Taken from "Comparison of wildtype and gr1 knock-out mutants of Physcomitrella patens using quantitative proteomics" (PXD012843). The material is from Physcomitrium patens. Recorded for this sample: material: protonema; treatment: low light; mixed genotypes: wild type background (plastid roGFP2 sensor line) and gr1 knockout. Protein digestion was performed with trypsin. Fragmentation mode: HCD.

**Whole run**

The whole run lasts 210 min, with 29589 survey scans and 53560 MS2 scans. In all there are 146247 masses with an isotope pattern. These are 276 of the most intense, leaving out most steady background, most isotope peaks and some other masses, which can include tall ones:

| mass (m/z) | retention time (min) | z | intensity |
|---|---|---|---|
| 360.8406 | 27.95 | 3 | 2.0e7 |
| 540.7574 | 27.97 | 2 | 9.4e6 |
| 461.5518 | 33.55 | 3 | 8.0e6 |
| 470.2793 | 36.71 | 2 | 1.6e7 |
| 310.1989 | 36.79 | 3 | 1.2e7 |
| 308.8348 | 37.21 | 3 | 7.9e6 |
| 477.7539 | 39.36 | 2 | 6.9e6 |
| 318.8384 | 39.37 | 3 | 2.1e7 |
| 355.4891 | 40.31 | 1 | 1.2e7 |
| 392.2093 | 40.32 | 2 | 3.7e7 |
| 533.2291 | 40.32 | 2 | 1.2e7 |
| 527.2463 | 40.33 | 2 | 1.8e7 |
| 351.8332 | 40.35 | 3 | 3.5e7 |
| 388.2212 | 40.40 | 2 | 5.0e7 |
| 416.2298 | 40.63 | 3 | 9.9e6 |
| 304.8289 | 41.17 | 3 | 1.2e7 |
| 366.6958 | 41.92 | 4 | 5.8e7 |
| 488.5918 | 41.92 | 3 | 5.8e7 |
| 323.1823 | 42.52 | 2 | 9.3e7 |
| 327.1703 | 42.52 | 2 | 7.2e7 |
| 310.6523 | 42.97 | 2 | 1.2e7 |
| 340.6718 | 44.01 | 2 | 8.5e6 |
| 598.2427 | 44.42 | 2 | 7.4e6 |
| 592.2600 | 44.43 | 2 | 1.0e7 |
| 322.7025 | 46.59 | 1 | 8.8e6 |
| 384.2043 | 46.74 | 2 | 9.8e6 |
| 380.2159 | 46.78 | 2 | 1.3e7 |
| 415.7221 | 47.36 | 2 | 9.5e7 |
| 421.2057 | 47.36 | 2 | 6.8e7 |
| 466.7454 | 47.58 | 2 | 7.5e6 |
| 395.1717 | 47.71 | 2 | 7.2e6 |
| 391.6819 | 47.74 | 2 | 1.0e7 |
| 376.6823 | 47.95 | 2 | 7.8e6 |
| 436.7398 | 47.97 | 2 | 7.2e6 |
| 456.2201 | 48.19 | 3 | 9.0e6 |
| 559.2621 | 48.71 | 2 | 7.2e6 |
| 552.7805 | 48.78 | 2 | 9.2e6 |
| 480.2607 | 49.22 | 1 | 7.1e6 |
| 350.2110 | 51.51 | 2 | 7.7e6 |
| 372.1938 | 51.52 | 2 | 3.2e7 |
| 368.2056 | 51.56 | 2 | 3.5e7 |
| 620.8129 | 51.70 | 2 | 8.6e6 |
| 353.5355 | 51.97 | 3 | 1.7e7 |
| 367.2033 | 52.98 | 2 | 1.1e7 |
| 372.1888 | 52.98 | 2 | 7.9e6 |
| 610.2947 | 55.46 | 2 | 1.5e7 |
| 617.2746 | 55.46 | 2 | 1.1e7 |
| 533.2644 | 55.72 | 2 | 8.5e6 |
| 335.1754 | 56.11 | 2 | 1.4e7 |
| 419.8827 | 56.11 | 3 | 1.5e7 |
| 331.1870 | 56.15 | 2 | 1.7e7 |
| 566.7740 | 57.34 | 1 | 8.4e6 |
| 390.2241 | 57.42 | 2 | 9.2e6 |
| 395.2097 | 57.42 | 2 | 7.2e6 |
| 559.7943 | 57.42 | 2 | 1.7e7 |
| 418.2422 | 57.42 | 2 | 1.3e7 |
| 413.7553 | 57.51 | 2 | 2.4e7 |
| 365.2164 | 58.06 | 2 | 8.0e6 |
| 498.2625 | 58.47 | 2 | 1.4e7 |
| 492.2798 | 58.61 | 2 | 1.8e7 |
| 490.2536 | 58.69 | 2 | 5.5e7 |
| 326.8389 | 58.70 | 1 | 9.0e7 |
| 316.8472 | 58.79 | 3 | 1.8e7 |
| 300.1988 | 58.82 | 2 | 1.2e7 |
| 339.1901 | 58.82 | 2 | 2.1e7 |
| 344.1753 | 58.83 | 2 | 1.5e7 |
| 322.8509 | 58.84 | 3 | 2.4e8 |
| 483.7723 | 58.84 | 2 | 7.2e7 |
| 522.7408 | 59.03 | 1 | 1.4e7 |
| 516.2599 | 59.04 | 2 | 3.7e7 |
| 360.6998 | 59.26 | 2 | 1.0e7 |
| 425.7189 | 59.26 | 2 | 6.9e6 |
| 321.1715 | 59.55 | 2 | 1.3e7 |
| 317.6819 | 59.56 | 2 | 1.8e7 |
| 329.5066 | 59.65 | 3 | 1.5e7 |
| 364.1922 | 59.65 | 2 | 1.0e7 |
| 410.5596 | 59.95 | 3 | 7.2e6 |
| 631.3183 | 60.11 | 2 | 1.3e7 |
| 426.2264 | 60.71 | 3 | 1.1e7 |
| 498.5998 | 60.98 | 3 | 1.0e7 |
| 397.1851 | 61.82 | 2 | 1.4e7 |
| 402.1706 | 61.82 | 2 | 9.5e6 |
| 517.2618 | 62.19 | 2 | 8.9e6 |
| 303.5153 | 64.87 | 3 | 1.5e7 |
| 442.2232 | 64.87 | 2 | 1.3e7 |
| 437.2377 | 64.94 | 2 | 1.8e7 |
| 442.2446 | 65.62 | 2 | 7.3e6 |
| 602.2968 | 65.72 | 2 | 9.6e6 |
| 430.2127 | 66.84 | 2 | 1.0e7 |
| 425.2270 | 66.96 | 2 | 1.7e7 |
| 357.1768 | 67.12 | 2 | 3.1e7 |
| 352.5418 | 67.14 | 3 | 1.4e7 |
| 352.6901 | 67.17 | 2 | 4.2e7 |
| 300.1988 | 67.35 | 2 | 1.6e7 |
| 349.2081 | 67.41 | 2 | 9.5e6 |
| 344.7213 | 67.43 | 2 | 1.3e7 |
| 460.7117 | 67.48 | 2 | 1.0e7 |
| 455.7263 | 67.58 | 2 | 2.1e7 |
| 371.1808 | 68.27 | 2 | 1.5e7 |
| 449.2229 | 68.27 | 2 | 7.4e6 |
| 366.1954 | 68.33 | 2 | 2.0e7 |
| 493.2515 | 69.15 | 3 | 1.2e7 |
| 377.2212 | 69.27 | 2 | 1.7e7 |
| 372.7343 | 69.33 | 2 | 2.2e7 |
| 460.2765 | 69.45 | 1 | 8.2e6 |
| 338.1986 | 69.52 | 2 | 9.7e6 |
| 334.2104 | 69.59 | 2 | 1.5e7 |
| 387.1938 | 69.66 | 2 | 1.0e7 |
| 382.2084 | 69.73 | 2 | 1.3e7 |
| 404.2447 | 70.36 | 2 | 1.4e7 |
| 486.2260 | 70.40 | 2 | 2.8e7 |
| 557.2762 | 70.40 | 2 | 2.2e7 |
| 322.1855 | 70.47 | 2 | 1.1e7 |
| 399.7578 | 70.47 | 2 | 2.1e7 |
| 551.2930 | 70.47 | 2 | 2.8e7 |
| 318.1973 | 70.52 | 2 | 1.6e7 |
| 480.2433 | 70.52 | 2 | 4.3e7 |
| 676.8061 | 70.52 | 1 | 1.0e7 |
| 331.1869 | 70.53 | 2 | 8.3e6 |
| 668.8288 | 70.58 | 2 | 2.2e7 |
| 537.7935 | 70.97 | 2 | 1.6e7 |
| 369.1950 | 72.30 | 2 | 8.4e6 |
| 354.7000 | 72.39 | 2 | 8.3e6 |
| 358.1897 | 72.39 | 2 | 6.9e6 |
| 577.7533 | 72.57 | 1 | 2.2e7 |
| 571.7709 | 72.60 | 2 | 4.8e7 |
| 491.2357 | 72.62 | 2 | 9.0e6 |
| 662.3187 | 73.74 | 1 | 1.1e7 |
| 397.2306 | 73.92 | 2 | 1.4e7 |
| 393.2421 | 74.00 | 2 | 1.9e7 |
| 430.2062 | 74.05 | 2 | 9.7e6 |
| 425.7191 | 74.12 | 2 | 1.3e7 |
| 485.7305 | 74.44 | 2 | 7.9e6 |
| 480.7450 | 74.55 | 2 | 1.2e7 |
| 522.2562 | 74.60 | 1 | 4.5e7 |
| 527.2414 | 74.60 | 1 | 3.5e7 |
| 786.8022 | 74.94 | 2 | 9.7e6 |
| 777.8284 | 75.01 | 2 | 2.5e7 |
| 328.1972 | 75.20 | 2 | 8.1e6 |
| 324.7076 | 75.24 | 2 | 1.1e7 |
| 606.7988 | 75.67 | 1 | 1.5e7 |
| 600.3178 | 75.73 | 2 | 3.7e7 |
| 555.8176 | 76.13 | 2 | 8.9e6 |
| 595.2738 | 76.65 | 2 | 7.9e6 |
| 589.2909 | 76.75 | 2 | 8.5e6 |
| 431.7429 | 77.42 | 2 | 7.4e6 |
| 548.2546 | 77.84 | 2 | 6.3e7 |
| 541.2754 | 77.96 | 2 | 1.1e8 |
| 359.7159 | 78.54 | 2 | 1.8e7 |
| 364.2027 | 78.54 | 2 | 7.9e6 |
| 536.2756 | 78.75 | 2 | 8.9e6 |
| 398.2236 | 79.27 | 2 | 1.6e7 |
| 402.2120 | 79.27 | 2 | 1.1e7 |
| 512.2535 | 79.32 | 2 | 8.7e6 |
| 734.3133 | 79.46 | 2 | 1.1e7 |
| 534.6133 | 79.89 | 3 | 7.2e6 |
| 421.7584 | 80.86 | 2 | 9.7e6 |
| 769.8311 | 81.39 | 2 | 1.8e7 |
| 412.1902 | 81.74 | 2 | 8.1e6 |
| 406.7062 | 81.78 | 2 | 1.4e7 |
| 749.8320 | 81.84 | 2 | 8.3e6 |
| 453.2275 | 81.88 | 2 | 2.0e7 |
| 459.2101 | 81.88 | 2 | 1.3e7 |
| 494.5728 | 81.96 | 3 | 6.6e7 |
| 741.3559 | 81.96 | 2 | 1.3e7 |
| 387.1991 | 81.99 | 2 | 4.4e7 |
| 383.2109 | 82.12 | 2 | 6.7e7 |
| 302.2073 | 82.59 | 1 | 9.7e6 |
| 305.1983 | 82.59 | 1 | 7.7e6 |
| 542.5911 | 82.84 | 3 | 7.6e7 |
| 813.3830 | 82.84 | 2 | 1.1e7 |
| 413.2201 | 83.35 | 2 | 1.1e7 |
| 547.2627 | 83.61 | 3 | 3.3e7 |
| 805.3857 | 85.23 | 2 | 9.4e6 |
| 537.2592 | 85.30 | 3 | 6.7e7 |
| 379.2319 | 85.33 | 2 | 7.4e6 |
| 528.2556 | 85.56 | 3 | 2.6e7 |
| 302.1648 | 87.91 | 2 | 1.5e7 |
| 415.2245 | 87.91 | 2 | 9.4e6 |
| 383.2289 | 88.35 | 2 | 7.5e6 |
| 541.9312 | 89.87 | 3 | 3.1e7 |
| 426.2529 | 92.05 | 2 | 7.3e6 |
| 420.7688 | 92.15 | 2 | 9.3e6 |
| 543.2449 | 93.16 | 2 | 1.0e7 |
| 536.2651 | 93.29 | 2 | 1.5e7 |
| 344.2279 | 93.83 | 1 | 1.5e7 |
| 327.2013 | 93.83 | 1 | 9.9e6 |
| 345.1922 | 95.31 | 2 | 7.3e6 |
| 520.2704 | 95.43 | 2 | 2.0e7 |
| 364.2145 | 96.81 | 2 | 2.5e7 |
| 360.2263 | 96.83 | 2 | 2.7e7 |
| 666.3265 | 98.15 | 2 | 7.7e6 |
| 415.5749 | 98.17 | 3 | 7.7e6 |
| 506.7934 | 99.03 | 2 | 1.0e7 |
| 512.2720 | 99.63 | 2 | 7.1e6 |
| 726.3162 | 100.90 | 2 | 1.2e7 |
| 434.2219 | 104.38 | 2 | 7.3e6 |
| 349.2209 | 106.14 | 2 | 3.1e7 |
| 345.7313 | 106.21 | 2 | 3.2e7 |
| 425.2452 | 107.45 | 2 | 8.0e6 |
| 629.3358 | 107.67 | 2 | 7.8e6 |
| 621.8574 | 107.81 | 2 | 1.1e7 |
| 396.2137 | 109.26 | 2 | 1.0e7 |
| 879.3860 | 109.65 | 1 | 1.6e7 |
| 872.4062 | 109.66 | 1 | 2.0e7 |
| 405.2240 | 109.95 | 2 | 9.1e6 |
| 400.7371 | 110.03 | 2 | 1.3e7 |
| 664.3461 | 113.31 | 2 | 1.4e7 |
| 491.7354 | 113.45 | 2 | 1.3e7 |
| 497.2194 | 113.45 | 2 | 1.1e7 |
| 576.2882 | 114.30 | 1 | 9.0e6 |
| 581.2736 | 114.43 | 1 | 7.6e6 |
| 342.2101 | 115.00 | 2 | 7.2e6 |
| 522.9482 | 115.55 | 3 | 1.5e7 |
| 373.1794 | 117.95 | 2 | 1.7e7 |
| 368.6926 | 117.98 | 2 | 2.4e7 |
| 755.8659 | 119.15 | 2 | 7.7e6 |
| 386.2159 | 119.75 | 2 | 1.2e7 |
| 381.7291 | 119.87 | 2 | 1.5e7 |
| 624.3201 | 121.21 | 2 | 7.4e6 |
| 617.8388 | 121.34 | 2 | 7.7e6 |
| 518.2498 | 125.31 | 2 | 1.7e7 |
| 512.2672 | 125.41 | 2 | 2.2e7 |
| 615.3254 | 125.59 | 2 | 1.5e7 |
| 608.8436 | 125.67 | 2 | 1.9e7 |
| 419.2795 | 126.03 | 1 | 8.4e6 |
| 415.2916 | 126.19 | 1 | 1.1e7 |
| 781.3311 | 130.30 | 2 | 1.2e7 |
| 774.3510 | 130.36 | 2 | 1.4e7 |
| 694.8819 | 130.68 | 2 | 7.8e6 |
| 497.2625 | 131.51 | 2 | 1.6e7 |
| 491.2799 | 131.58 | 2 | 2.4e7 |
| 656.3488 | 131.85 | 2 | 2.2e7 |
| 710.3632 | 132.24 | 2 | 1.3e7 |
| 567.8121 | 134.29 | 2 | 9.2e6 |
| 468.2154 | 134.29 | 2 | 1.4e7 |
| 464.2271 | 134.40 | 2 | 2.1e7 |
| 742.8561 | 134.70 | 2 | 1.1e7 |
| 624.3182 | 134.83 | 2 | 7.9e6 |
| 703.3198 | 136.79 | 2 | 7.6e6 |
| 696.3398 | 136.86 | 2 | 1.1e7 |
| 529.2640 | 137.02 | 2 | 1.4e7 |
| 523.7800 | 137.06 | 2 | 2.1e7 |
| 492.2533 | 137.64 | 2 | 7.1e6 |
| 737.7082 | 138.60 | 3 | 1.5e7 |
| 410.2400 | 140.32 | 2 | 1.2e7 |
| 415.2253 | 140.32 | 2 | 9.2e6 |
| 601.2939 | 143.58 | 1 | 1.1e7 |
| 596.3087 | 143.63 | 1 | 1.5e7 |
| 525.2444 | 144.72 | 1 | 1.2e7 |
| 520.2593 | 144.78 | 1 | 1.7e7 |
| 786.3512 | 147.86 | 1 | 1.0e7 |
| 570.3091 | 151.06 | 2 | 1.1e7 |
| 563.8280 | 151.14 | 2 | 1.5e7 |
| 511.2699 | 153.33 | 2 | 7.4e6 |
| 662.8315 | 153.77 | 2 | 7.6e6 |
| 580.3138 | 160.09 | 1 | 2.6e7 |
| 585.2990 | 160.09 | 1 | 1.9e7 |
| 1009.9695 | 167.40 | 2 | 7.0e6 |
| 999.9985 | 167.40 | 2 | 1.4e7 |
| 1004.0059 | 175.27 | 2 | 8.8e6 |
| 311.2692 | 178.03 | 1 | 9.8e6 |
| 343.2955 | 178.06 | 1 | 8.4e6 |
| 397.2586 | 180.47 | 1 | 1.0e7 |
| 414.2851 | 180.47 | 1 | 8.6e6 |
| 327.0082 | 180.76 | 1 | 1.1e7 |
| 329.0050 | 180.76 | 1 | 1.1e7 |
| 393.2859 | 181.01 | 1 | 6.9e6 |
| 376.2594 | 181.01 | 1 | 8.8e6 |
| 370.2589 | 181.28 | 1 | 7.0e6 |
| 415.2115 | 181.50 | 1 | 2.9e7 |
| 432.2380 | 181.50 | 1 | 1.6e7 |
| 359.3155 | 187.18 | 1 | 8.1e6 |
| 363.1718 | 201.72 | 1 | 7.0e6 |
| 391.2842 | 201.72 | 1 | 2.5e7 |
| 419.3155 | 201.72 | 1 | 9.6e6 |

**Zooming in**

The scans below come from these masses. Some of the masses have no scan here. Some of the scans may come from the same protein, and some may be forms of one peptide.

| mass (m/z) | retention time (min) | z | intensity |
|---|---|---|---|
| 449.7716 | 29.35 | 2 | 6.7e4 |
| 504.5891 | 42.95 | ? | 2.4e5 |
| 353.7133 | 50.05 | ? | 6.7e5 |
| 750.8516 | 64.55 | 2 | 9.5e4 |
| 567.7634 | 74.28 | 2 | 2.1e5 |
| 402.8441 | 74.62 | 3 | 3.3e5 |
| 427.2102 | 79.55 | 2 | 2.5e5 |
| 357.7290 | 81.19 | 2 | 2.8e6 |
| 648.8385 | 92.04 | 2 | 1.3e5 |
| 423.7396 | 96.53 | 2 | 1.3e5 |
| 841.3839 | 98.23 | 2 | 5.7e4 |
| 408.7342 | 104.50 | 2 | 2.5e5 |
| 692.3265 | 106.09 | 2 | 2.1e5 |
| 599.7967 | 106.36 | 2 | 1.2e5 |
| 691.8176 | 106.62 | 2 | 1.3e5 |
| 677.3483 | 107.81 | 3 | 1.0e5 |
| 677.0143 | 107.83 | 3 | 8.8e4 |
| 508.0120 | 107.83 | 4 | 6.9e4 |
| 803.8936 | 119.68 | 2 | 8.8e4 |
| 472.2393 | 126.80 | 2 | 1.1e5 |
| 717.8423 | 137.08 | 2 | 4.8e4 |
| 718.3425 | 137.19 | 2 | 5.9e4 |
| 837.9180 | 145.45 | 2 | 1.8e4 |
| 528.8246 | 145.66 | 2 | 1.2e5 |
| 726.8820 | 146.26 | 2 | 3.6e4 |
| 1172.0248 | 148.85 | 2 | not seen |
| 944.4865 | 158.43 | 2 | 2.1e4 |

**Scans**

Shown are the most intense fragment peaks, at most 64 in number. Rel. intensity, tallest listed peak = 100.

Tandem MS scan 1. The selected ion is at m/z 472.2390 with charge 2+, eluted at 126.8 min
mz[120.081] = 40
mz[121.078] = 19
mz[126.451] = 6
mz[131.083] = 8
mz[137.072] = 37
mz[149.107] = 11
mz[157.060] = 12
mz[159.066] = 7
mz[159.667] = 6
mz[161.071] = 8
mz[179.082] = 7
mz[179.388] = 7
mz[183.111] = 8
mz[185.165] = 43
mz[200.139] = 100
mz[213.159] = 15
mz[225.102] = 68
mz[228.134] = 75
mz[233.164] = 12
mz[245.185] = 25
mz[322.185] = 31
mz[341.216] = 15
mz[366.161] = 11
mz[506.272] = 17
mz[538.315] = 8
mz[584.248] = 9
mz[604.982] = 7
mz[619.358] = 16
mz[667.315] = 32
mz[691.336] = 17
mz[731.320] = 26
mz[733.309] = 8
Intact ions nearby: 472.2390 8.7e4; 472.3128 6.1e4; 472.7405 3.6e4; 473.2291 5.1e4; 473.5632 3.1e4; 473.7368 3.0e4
Fragment matches: 322.19: y2 +FR, 584.25: y4 +M[Oxidation]D, 731.32: y5 +F, 366.16: y5 2+, 213.16: b2 +VL, 667.32: y5-CH4SO, 185.17: a2, 120.08: Imm-F
Rank 1: VLFM[Oxidation]DFR, probable

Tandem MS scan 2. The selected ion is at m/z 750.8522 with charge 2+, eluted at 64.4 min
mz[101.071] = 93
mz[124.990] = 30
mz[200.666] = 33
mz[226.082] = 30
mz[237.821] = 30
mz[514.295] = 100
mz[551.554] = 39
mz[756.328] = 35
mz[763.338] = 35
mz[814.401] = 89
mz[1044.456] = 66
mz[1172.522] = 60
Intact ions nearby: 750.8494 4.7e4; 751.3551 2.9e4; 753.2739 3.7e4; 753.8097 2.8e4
Fragment matches: 514.30: y4, 814.40: y8, 1044.46: y10 +DD, 1172.52: y11 +Q, 101.07: Imm-Q
Rank 1: LSQQDDGGGEPLER, probable

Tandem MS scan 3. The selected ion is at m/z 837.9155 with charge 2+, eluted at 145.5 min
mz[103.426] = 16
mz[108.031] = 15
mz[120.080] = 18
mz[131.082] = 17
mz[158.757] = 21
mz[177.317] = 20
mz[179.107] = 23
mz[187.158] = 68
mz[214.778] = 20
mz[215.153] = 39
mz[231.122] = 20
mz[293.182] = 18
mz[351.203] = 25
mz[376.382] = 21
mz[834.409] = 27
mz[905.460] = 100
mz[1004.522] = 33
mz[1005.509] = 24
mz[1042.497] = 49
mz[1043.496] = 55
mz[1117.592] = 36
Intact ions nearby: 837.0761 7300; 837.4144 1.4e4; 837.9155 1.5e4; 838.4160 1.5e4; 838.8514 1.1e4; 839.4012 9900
Fragment matches: 834.41: y7, 905.46: y8 +A, 1004.52: y9 +V, 1117.59: y10 +L, 131.08: a2
Rank 1: SAGPEDLVATENMLAR as its M+1 isotope, probable

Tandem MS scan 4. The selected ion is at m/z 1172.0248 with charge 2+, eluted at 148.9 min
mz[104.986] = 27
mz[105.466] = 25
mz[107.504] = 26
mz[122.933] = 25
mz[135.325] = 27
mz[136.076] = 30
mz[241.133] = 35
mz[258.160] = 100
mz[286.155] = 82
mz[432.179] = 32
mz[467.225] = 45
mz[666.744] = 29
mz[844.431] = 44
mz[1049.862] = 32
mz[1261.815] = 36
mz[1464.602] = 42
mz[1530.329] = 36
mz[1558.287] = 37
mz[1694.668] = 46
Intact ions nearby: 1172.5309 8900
Fragment matches: 467.23: y3 +YER, 844.43: y6 +TYL, 1464.60: y12, 286.16: b2 +WV, 258.16: a2, 136.08: Imm-Y
Rank 1: WVVTYETDDSSSETYLYER, uncertain

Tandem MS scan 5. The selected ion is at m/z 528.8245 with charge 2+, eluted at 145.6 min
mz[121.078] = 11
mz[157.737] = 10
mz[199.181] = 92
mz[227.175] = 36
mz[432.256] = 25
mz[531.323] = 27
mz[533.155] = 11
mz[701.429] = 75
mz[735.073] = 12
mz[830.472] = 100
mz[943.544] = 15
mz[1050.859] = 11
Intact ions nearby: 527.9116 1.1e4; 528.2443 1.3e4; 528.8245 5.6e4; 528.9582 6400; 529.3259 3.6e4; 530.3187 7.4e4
Fragment matches: 432.26: y4, 531.32: y5 +V, 701.43: y7 +GL, 830.47: y8 +E, 227.18: b2 +LL, 199.18: a2
Rank 1: LLEGLVSGLR, secure

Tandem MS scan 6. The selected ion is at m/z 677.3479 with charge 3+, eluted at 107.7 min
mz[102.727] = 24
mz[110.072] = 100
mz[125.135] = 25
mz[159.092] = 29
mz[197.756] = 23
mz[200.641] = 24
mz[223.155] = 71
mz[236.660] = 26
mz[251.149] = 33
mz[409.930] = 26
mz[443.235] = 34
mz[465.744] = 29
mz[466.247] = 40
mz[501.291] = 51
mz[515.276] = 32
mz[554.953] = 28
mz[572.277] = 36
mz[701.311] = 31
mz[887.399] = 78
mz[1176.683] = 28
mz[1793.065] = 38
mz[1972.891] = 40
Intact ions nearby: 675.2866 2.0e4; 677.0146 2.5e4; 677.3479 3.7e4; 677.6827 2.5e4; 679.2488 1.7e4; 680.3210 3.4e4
Fragment matches: 443.24: y4, 572.28: y5 +E, 887.40: y7 +WE, 251.15: b2 +HI, 465.74: b9 2+, 515.28: b10 2+ +V, 223.16: a2, 110.07: Imm-H, 159.09: Imm-W, 466.25: b9 2+ isotope
Rank 1: HIIVTHDGGVIWEEGPNR as its M+1 isotope, probable

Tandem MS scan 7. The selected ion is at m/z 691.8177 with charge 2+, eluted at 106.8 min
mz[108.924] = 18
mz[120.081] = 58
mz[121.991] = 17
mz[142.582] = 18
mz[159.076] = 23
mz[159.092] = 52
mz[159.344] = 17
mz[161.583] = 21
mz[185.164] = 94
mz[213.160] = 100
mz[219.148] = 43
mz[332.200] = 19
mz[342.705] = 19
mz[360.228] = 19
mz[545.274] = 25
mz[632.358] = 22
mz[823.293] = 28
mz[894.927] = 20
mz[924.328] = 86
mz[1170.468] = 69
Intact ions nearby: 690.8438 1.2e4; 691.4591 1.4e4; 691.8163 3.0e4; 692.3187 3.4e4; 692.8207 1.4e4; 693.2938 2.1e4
Fragment matches: 823.29: y6, 924.33: y7 +T, 1170.47: y9 +FV, 213.16: b2 +IV, 360.23: b3 +F, 185.16: a2, 120.08: Imm-F
Rank 1: IVFVTC[Carbamidomethyl]DDEER, probable

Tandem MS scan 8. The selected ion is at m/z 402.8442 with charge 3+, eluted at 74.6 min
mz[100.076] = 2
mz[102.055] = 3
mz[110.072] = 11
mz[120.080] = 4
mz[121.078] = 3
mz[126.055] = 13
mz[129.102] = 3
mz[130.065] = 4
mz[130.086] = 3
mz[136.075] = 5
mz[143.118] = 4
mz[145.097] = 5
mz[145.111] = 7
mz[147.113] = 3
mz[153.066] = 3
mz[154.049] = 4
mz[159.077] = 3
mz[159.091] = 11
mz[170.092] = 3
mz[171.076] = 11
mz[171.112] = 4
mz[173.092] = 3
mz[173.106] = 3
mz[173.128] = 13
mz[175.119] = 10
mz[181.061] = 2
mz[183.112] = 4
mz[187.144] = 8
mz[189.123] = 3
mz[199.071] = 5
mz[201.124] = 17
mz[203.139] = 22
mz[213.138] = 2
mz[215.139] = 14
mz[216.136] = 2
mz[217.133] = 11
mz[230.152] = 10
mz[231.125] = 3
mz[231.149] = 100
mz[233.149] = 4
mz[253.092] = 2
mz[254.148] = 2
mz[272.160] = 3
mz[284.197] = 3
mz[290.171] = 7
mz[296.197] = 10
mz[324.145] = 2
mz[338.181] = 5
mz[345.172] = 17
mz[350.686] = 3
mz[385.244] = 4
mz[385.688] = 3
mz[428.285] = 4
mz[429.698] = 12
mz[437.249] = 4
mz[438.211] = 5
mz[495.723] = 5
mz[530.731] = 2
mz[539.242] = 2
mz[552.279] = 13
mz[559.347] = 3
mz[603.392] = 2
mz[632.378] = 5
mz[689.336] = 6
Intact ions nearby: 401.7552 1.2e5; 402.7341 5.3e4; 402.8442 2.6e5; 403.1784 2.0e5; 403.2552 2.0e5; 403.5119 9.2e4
Fragment matches: 175.12: y1 +R, 338.18: y2 +Y, 437.25: y3 +V, 552.28: y4 +D, 689.34: y5 +H, 345.17: y5 2+, 438.21: y6 2+ +W, 495.72: y7 2+ +D, 539.24: y8 2+ +S, 429.70: y6-NH3 2+, 530.73: y8-NH3 2+, 199.07: b2-H2O, 102.06: a1, 110.07: Imm-H, 136.08: Imm-Y, 159.09: Imm-W
Rank 1: ESDWHDVYR, secure

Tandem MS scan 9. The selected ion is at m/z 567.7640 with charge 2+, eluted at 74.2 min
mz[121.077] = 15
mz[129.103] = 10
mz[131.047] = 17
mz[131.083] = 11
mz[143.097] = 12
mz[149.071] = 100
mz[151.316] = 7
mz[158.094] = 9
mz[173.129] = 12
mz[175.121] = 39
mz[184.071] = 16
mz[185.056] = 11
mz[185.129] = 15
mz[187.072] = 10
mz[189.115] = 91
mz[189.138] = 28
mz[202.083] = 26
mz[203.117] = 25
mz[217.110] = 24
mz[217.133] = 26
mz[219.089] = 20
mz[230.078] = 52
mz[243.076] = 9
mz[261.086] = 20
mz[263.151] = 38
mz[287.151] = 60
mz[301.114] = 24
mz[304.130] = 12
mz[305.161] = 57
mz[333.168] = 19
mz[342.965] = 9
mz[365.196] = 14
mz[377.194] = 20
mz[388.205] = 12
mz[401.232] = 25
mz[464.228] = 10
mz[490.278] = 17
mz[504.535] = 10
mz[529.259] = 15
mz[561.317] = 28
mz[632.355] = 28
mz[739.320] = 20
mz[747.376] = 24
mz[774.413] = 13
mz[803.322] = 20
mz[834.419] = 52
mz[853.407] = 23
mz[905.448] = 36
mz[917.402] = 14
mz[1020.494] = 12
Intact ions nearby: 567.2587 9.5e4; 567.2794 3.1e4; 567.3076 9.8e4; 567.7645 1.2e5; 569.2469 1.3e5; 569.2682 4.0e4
Fragment matches: 175.12: y1 +R, 377.19: y3 +AM, 490.28: y4 +I, 561.32: y5 +A, 632.36: y6 +A, 747.38: y7 +D, 834.42: y8 +S, 905.45: y9 +A, 1020.49: y10 +D, 230.08: b2 +ND, 301.11: b3 +A, 158.09: y1-NH3, 365.20: y7-H2O 2+, 202.08: a2
Rank 1: NDASDAAIAMR, secure

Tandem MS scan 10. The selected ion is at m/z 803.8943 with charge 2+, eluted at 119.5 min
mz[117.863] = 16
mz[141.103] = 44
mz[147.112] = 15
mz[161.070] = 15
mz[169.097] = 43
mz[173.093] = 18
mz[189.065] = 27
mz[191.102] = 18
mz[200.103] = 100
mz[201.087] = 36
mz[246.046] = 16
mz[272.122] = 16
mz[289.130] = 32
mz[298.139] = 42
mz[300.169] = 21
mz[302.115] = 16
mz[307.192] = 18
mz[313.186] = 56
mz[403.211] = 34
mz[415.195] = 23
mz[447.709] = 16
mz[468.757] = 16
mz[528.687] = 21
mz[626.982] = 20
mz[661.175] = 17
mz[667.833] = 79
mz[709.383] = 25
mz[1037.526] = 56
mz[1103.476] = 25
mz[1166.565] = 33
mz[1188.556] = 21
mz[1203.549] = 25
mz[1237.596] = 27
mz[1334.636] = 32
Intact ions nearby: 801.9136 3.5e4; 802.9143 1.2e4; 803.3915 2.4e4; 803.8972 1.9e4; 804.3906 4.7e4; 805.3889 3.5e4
Fragment matches: 147.11: y1 +K, 709.38: y7, 1037.53: y11, 1166.57: y12 +E, 1237.60: y13 +A, 1334.64: y14 +P, 667.83: y14 2+, 201.09: b2 +EA, 272.12: b3 +A, 173.09: a2, 298.14: internal-PAE
Rank 1: EAAPAEGGVDSSFAGLK as its M+1 isotope, probable

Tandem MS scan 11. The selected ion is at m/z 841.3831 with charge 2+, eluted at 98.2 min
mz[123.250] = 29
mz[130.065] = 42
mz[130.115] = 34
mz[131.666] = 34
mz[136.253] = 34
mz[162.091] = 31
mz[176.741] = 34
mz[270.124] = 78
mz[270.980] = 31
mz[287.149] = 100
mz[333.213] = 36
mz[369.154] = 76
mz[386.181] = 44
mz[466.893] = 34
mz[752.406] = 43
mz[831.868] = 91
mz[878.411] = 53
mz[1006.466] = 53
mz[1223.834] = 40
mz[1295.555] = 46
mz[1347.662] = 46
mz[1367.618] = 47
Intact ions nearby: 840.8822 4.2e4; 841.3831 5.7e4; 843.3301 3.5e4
Fragment matches: 333.21: y3 +SVK, 878.41: y8, 1006.47: y9 +Q, 1295.56: y12 +AAM[Oxidation], 386.18: b3 +QWA, 369.15: b3-NH3, 287.15: a2, 831.87: precursor-H2O 2+
Rank 1: QWAAAM[Oxidation]QDDVTDSVK as its M+1 isotope, probable

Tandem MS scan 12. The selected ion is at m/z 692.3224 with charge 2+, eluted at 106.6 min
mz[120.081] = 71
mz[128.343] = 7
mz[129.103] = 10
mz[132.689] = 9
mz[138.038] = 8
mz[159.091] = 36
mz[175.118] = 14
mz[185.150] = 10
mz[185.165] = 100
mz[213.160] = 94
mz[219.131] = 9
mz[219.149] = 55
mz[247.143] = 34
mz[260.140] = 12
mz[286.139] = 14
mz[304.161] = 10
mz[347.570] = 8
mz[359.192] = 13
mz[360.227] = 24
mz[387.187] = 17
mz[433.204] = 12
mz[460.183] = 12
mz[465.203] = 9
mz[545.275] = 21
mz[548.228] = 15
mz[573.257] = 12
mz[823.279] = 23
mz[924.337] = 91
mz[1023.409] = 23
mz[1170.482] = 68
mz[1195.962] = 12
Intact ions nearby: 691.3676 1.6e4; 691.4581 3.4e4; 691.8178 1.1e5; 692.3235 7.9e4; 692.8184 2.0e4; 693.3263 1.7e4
Fragment matches: 175.12: y1 +R, 304.16: y2 +E, 433.20: y3 +E, 548.23: y4 +D, 823.28: y6 +C[Carbamidomethyl]D, 924.34: y7 +T, 1023.41: y8 +V, 1170.48: y9 +F, 213.16: b2 +IV, 360.23: b3 +F, 185.17: a2, 219.15: internal-VF-CO, 247.14: internal-VF, 120.08: Imm-F
Rank 1: IVFVTC[Carbamidomethyl]DDEER as its M+1 isotope, secure

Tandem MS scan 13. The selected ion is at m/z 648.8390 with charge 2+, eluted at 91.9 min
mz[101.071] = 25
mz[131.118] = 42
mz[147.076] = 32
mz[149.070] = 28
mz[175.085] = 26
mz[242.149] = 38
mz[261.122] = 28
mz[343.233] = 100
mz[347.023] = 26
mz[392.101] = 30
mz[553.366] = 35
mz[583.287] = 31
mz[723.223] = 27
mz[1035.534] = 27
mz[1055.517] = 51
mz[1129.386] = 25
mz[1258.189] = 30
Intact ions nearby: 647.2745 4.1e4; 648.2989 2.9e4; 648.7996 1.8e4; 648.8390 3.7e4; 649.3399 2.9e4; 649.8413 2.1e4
Fragment matches: 343.23: y3 +PVK, 553.37: y5 +PI, 1055.52: y9, 242.15: b2 +IQ, 583.29: y10-H2O 2+, 101.07: Imm-Q
Rank 1: IQEDEEPIPVK, favoured

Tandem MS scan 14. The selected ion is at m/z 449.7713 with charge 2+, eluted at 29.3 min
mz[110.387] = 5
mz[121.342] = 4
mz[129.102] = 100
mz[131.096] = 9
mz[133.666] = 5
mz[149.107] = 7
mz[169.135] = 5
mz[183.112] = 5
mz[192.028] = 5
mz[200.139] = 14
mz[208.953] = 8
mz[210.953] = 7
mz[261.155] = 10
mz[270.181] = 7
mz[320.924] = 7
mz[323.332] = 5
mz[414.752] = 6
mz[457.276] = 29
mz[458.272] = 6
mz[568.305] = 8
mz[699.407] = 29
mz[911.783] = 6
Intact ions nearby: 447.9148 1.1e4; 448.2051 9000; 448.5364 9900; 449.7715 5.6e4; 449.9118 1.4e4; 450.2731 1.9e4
Fragment matches: 261.16: y3 +GGK, 457.28: y5 +PV, 699.41: y7 +LE, 200.14: b2 +AK, 129.10: y1-H2O, 568.31: y6-H2O, 183.11: b2-NH3
Rank 1: AKLEPVGGK, favoured

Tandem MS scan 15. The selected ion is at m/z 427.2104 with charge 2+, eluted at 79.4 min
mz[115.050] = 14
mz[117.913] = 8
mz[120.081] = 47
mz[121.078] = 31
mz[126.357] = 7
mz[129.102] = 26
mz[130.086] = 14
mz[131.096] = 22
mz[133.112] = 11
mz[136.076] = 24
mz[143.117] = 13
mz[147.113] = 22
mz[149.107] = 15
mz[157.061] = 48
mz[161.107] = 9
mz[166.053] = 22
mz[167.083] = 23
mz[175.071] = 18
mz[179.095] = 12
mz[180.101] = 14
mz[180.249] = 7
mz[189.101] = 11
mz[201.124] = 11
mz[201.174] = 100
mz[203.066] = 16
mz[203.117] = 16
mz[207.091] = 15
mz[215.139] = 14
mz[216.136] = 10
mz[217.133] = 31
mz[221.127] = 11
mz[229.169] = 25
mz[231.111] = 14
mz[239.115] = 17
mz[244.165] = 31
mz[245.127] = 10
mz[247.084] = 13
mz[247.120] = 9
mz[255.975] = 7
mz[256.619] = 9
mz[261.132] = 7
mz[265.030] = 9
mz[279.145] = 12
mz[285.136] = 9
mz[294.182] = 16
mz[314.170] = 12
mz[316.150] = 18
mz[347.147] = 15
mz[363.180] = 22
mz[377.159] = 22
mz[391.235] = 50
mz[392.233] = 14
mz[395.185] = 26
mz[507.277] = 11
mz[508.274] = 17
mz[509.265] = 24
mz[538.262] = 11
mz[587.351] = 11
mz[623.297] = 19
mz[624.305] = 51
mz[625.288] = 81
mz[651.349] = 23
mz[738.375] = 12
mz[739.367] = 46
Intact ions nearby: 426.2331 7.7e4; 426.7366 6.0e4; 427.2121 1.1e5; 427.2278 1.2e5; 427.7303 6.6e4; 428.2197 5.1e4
Fragment matches: 147.11: y1 +K, 294.18: y2 +F, 391.24: y3 +P, 538.26: y4 +M[Oxidation], 651.35: y5 +L, 203.07: b2 +SD, 316.15: b3 +L, 129.10: y1-H2O, 130.09: y1-NH3, 587.35: y5-CH4SO, 175.07: a2, 120.08: Imm-F
Rank 1: SDLM[Oxidation]PFK, secure

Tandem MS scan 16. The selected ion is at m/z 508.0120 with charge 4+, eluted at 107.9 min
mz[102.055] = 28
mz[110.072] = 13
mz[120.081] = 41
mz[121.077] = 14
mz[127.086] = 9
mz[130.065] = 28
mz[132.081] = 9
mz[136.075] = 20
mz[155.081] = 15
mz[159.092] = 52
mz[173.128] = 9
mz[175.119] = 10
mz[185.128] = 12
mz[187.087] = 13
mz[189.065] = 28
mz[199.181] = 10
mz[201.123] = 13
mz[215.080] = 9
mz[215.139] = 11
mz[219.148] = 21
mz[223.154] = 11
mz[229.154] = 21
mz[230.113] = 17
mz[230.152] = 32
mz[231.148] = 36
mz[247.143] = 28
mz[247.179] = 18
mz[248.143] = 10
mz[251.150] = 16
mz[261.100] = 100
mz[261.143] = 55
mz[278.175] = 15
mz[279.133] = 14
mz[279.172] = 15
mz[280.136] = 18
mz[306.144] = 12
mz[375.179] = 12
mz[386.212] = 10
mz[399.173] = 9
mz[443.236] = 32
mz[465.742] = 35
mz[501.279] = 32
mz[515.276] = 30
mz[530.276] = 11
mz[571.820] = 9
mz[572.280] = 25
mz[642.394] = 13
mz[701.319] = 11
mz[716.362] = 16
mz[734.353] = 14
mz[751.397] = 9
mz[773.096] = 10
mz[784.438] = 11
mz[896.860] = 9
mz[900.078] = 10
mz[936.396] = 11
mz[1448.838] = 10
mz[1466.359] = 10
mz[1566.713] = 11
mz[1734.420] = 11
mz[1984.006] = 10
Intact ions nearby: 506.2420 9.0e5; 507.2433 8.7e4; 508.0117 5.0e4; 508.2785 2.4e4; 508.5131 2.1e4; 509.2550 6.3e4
Fragment matches: 175.12: y1 +R, 386.21: y3 +PN, 443.24: y4 +G, 572.28: y5 +E, 701.32: y6 +E, 1566.71: y14, 251.15: b2 +HI, 465.74: b9 2+, 515.28: b10 2+ +V, 571.82: b11 2+ +I, 223.15: a2, 102.06: Imm-E, 110.07: Imm-H, 159.09: Imm-W
Rank 1: HIIVTHDGGVIWEEGPNR, secure

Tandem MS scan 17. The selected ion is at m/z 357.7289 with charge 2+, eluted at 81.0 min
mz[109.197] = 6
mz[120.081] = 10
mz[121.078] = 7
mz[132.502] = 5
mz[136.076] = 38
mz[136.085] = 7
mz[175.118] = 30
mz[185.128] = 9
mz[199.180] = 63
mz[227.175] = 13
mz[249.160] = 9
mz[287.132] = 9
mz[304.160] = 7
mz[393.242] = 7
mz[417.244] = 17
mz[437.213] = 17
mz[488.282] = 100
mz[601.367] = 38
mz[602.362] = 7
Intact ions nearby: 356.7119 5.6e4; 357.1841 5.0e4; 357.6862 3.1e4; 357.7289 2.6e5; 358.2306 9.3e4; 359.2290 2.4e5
Fragment matches: 417.24: y4, 488.28: y5 +A, 601.37: y6 +I, 227.18: b2 +LI, 199.18: a2, 185.13: internal-IA
Rank 1: LIAVNGK, favoured

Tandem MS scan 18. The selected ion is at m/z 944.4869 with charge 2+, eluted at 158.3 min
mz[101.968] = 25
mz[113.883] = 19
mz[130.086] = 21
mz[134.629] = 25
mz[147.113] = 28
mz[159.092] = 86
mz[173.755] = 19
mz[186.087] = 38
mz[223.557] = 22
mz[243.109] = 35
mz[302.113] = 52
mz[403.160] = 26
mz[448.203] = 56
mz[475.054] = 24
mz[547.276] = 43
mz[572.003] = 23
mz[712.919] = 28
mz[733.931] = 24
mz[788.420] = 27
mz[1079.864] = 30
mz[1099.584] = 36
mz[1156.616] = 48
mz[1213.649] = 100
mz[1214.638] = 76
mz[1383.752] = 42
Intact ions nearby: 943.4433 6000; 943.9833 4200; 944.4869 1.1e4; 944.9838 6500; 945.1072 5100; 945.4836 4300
Fragment matches: 147.11: y1 +K, 448.20: y4 +EGD, 547.28: y5 +V, 788.42: y7 +QI, 1099.58: y10 +PTL, 1156.62: y11 +G, 1213.65: y12 +G, 1383.75: y14 +GL, 302.11: b2 +WD, 403.16: b3 +T, 130.09: y1-NH3, 159.09: Imm-W
Rank 1: WDTTGLGGPTLQIVEGDK as its M+1 isotope, secure

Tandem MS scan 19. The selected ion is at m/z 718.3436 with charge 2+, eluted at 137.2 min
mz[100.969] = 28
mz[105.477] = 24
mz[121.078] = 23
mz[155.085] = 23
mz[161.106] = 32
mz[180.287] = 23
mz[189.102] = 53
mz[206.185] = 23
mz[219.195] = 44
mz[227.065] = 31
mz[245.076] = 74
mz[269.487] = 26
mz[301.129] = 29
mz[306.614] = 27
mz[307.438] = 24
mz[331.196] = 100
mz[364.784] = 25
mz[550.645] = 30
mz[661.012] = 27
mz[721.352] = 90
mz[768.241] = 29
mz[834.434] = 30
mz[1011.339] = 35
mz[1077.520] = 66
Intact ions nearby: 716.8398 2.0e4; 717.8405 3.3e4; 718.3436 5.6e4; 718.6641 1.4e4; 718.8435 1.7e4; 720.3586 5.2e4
Fragment matches: 331.20: y3 +PSK, 721.35: y7, 834.43: y8 +I, 1077.52: y11 +GGE, 245.08: b2 +ED, 227.07: b2-H2O
Rank 1: EDIGGEIGAFDPSK as its M+1 isotope, probable

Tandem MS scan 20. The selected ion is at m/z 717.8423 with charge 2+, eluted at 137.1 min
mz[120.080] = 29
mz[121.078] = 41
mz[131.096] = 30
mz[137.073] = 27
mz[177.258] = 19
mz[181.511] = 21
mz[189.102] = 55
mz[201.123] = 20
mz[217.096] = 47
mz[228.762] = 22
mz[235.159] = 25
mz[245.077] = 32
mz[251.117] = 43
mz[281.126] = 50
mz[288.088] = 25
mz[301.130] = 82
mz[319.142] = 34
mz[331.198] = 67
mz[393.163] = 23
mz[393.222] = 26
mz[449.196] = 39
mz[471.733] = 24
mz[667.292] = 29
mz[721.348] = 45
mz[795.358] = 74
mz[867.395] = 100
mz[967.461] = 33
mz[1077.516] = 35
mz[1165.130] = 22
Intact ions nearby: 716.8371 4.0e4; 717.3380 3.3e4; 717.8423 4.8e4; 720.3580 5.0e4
Fragment matches: 331.20: y3 +PSK, 721.35: y7, 1077.52: y11, 245.08: b2 +ED, 120.08: Imm-F
Rank 1: EDIGGEIGAFDPSK, favoured

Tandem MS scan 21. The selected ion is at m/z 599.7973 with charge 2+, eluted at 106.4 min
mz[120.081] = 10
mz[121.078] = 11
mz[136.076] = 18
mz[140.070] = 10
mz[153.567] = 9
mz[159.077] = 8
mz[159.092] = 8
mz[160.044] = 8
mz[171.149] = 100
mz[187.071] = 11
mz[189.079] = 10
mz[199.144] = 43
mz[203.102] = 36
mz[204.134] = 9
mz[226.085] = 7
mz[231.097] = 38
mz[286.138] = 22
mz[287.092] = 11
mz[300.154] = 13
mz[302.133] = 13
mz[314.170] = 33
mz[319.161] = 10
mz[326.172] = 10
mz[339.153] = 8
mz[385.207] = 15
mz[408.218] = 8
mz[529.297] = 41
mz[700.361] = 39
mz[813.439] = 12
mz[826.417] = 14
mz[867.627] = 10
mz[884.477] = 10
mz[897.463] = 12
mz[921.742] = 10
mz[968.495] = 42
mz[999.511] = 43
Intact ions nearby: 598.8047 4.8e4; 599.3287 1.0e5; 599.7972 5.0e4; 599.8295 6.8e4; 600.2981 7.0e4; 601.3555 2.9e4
Fragment matches: 300.15: y5 2+, 826.42: y7 +NL, 897.46: y8 +A, 968.50: y9 +A, 231.10: b2 +TE, 302.13: b3 +A, 203.10: a2, 120.08: Imm-F, 136.08: Imm-Y
Rank 1: TEAANLGFGYR, probable

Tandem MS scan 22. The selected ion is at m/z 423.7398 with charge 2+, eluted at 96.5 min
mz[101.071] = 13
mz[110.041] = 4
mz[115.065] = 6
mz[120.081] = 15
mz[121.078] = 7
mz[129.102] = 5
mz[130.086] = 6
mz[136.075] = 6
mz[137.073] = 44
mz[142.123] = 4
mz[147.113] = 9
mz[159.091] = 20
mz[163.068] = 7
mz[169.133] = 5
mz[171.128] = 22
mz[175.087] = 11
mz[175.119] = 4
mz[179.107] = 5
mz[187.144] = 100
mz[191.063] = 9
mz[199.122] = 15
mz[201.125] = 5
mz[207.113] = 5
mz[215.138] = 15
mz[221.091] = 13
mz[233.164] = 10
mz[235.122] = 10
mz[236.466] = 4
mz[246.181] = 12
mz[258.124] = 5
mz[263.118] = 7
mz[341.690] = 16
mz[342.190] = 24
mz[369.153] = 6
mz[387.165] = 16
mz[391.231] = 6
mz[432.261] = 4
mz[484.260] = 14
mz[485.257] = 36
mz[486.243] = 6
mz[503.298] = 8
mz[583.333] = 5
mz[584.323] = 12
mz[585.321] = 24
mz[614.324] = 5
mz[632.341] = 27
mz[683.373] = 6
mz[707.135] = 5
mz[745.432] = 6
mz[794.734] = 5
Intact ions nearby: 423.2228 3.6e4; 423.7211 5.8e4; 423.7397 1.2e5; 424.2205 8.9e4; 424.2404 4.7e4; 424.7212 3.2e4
Fragment matches: 147.11: y1 +K, 246.18: y2 +V, 432.26: y3 +W, 503.30: y4 +A, 632.34: y5 +E, 745.43: y6 +L, 215.14: b2 +TL, 129.10: y1-H2O, 130.09: y1-NH3, 614.32: y5-H2O, 187.14: a2, 369.15: internal-EAW-H2O, 387.17: internal-EAW, 159.09: Imm-W
Rank 1: TLEAWVK, secure

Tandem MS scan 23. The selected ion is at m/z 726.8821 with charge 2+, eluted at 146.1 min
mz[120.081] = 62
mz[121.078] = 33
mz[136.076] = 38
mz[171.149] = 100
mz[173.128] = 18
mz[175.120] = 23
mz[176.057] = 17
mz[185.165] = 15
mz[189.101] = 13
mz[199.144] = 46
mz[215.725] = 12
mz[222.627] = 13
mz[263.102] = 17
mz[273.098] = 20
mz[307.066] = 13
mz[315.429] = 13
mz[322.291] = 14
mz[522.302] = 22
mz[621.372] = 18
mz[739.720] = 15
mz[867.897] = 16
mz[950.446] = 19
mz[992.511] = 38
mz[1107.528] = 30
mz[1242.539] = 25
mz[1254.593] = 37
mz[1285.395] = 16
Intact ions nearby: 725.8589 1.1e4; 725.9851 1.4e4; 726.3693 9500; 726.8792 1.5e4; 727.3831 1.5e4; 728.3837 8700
Fragment matches: 175.12: y1 +R, 522.30: y4 +SFL, 621.37: y5 +V, 992.51: y9, 1107.53: y10 +D, 1254.59: y11 +F, 199.14: b2 +VV, 171.15: a2, 263.10: internal-FD, 120.08: Imm-F
Rank 1: VVFDGGEQVSFLR, secure

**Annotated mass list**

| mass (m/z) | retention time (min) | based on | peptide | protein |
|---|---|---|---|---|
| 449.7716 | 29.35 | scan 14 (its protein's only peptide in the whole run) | AKLEPVGGK (uncertain) | Mitochondrial import receptor subunit TOM7 (A9SCB2), if the peptide is right (rests on one peptide) |
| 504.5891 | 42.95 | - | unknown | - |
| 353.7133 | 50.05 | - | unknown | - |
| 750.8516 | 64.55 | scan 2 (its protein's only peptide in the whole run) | LSQQDDGGGEPLER | ABC transporter domain-containing protein (A9T8D4) (rests on one peptide) |
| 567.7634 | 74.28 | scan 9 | NDASDAAIAMR | CBM20 domain-containing protein (A0A2K1J155) |
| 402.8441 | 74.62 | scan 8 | ESDWHDVYR | Peptidase S9 prolyl oligopeptidase catalytic domain-containing protein (A0A2K1IUG0) |
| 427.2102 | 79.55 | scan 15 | SDLM[Oxidation]PFK | Peptidase S9 prolyl oligopeptidase catalytic domain-containing protein (A0A2K1IUG0) |
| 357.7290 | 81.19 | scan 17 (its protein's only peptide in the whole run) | LIAVNGK (uncertain) | Laccase (A0A7I4E4H0), if the peptide is right (rests on one peptide) |
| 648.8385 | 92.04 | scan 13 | IQEDEEPIPVK (uncertain) | Eukaryotic translation initiation factor 2 subunit beta (A9TZG8), if the peptide is right |
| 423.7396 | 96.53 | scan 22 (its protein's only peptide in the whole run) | TLEAWVK | Small ribosomal subunit protein uS9c (A0A2K1JP42) (rests on one peptide) |
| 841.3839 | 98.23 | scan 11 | QWAAAM[Oxidation]QDDVTDSVK as its M+1 isotope | Peptidase S9 prolyl oligopeptidase catalytic domain-containing protein (A0A2K1IUG0) |
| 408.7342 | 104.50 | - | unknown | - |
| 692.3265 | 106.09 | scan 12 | IVFVTC[Carbamidomethyl]DDEER as its M+1 isotope | CBM20 domain-containing protein (A0A2K1J155) |
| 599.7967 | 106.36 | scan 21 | TEAANLGFGYR | Rhodanese domain-containing protein (A0A2K1KBU3) |
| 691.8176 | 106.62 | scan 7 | IVFVTC[Carbamidomethyl]DDEER | CBM20 domain-containing protein (A0A2K1J155) |
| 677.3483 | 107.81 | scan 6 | HIIVTHDGGVIWEEGPNR as its M+1 isotope | CBM20 domain-containing protein (A0A2K1J155) |
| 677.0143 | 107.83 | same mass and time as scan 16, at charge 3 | HIIVTHDGGVIWEEGPNR | CBM20 domain-containing protein (A0A2K1J155) |
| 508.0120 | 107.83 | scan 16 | HIIVTHDGGVIWEEGPNR | CBM20 domain-containing protein (A0A2K1J155) |
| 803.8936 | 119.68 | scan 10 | EAAPAEGGVDSSFAGLK as its M+1 isotope | Eukaryotic translation initiation factor 2 subunit beta (A9TZG8) |
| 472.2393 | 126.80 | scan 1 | VLFM[Oxidation]DFR | Peptidase S9 prolyl oligopeptidase catalytic domain-containing protein (A0A2K1IUG0) |
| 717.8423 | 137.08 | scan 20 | EDIGGEIGAFDPSK (uncertain) | Eukaryotic translation initiation factor 2 subunit beta (A9TZG8), if the peptide is right |
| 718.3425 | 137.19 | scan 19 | EDIGGEIGAFDPSK as its M+1 isotope | Eukaryotic translation initiation factor 2 subunit beta (A9TZG8) |
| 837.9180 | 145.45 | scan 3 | SAGPEDLVATENMLAR as its M+1 isotope | CBM20 domain-containing protein (A0A2K1J155) |
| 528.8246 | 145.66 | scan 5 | LLEGLVSGLR | CBM20 domain-containing protein (A0A2K1J155) |
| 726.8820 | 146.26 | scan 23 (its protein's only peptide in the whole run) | VVFDGGEQVSFLR | ER membrane protein complex subunit 7 beta-sandwich domain-containing protein (A9T5F3) (rests on one peptide) |
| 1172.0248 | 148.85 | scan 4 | WVVTYETDDSSSETYLYER (uncertain) | Peptidase S9 prolyl oligopeptidase catalytic domain-containing protein (A0A2K1IUG0), if the peptide is right |
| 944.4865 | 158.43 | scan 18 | WDTTGLGGPTLQIVEGDK as its M+1 isotope | CBM20 domain-containing protein (A0A2K1J155) |

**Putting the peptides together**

- Scans 1, 8, 11 and 15: 4 peptides of Peptidase S9 prolyl oligopeptidase catalytic domain-containing protein (LOC112273389, A0A2K1IUG0). These scans cover residues 211-219, 271-277, 283-289 and 462-476 of its 659 residues. Scan 4 may belong here too.
- Scans 3, 5, 6, 7, 9, 12, 16 and 18: 6 peptides of CBM20 domain-containing protein (LOC112295256, A0A2K1J155). These scans cover residues 114-131, 218-235, 372-387, 477-497 and 745-755 of its 1148 residues.
- Scans 10 and 19: 2 peptides of Eukaryotic translation initiation factor 2 subunit beta (LOC112283288, A9TZG8). These scans cover residues 15-28 and 48-64 of its 275 residues. Scans 13 and 20 may belong here too.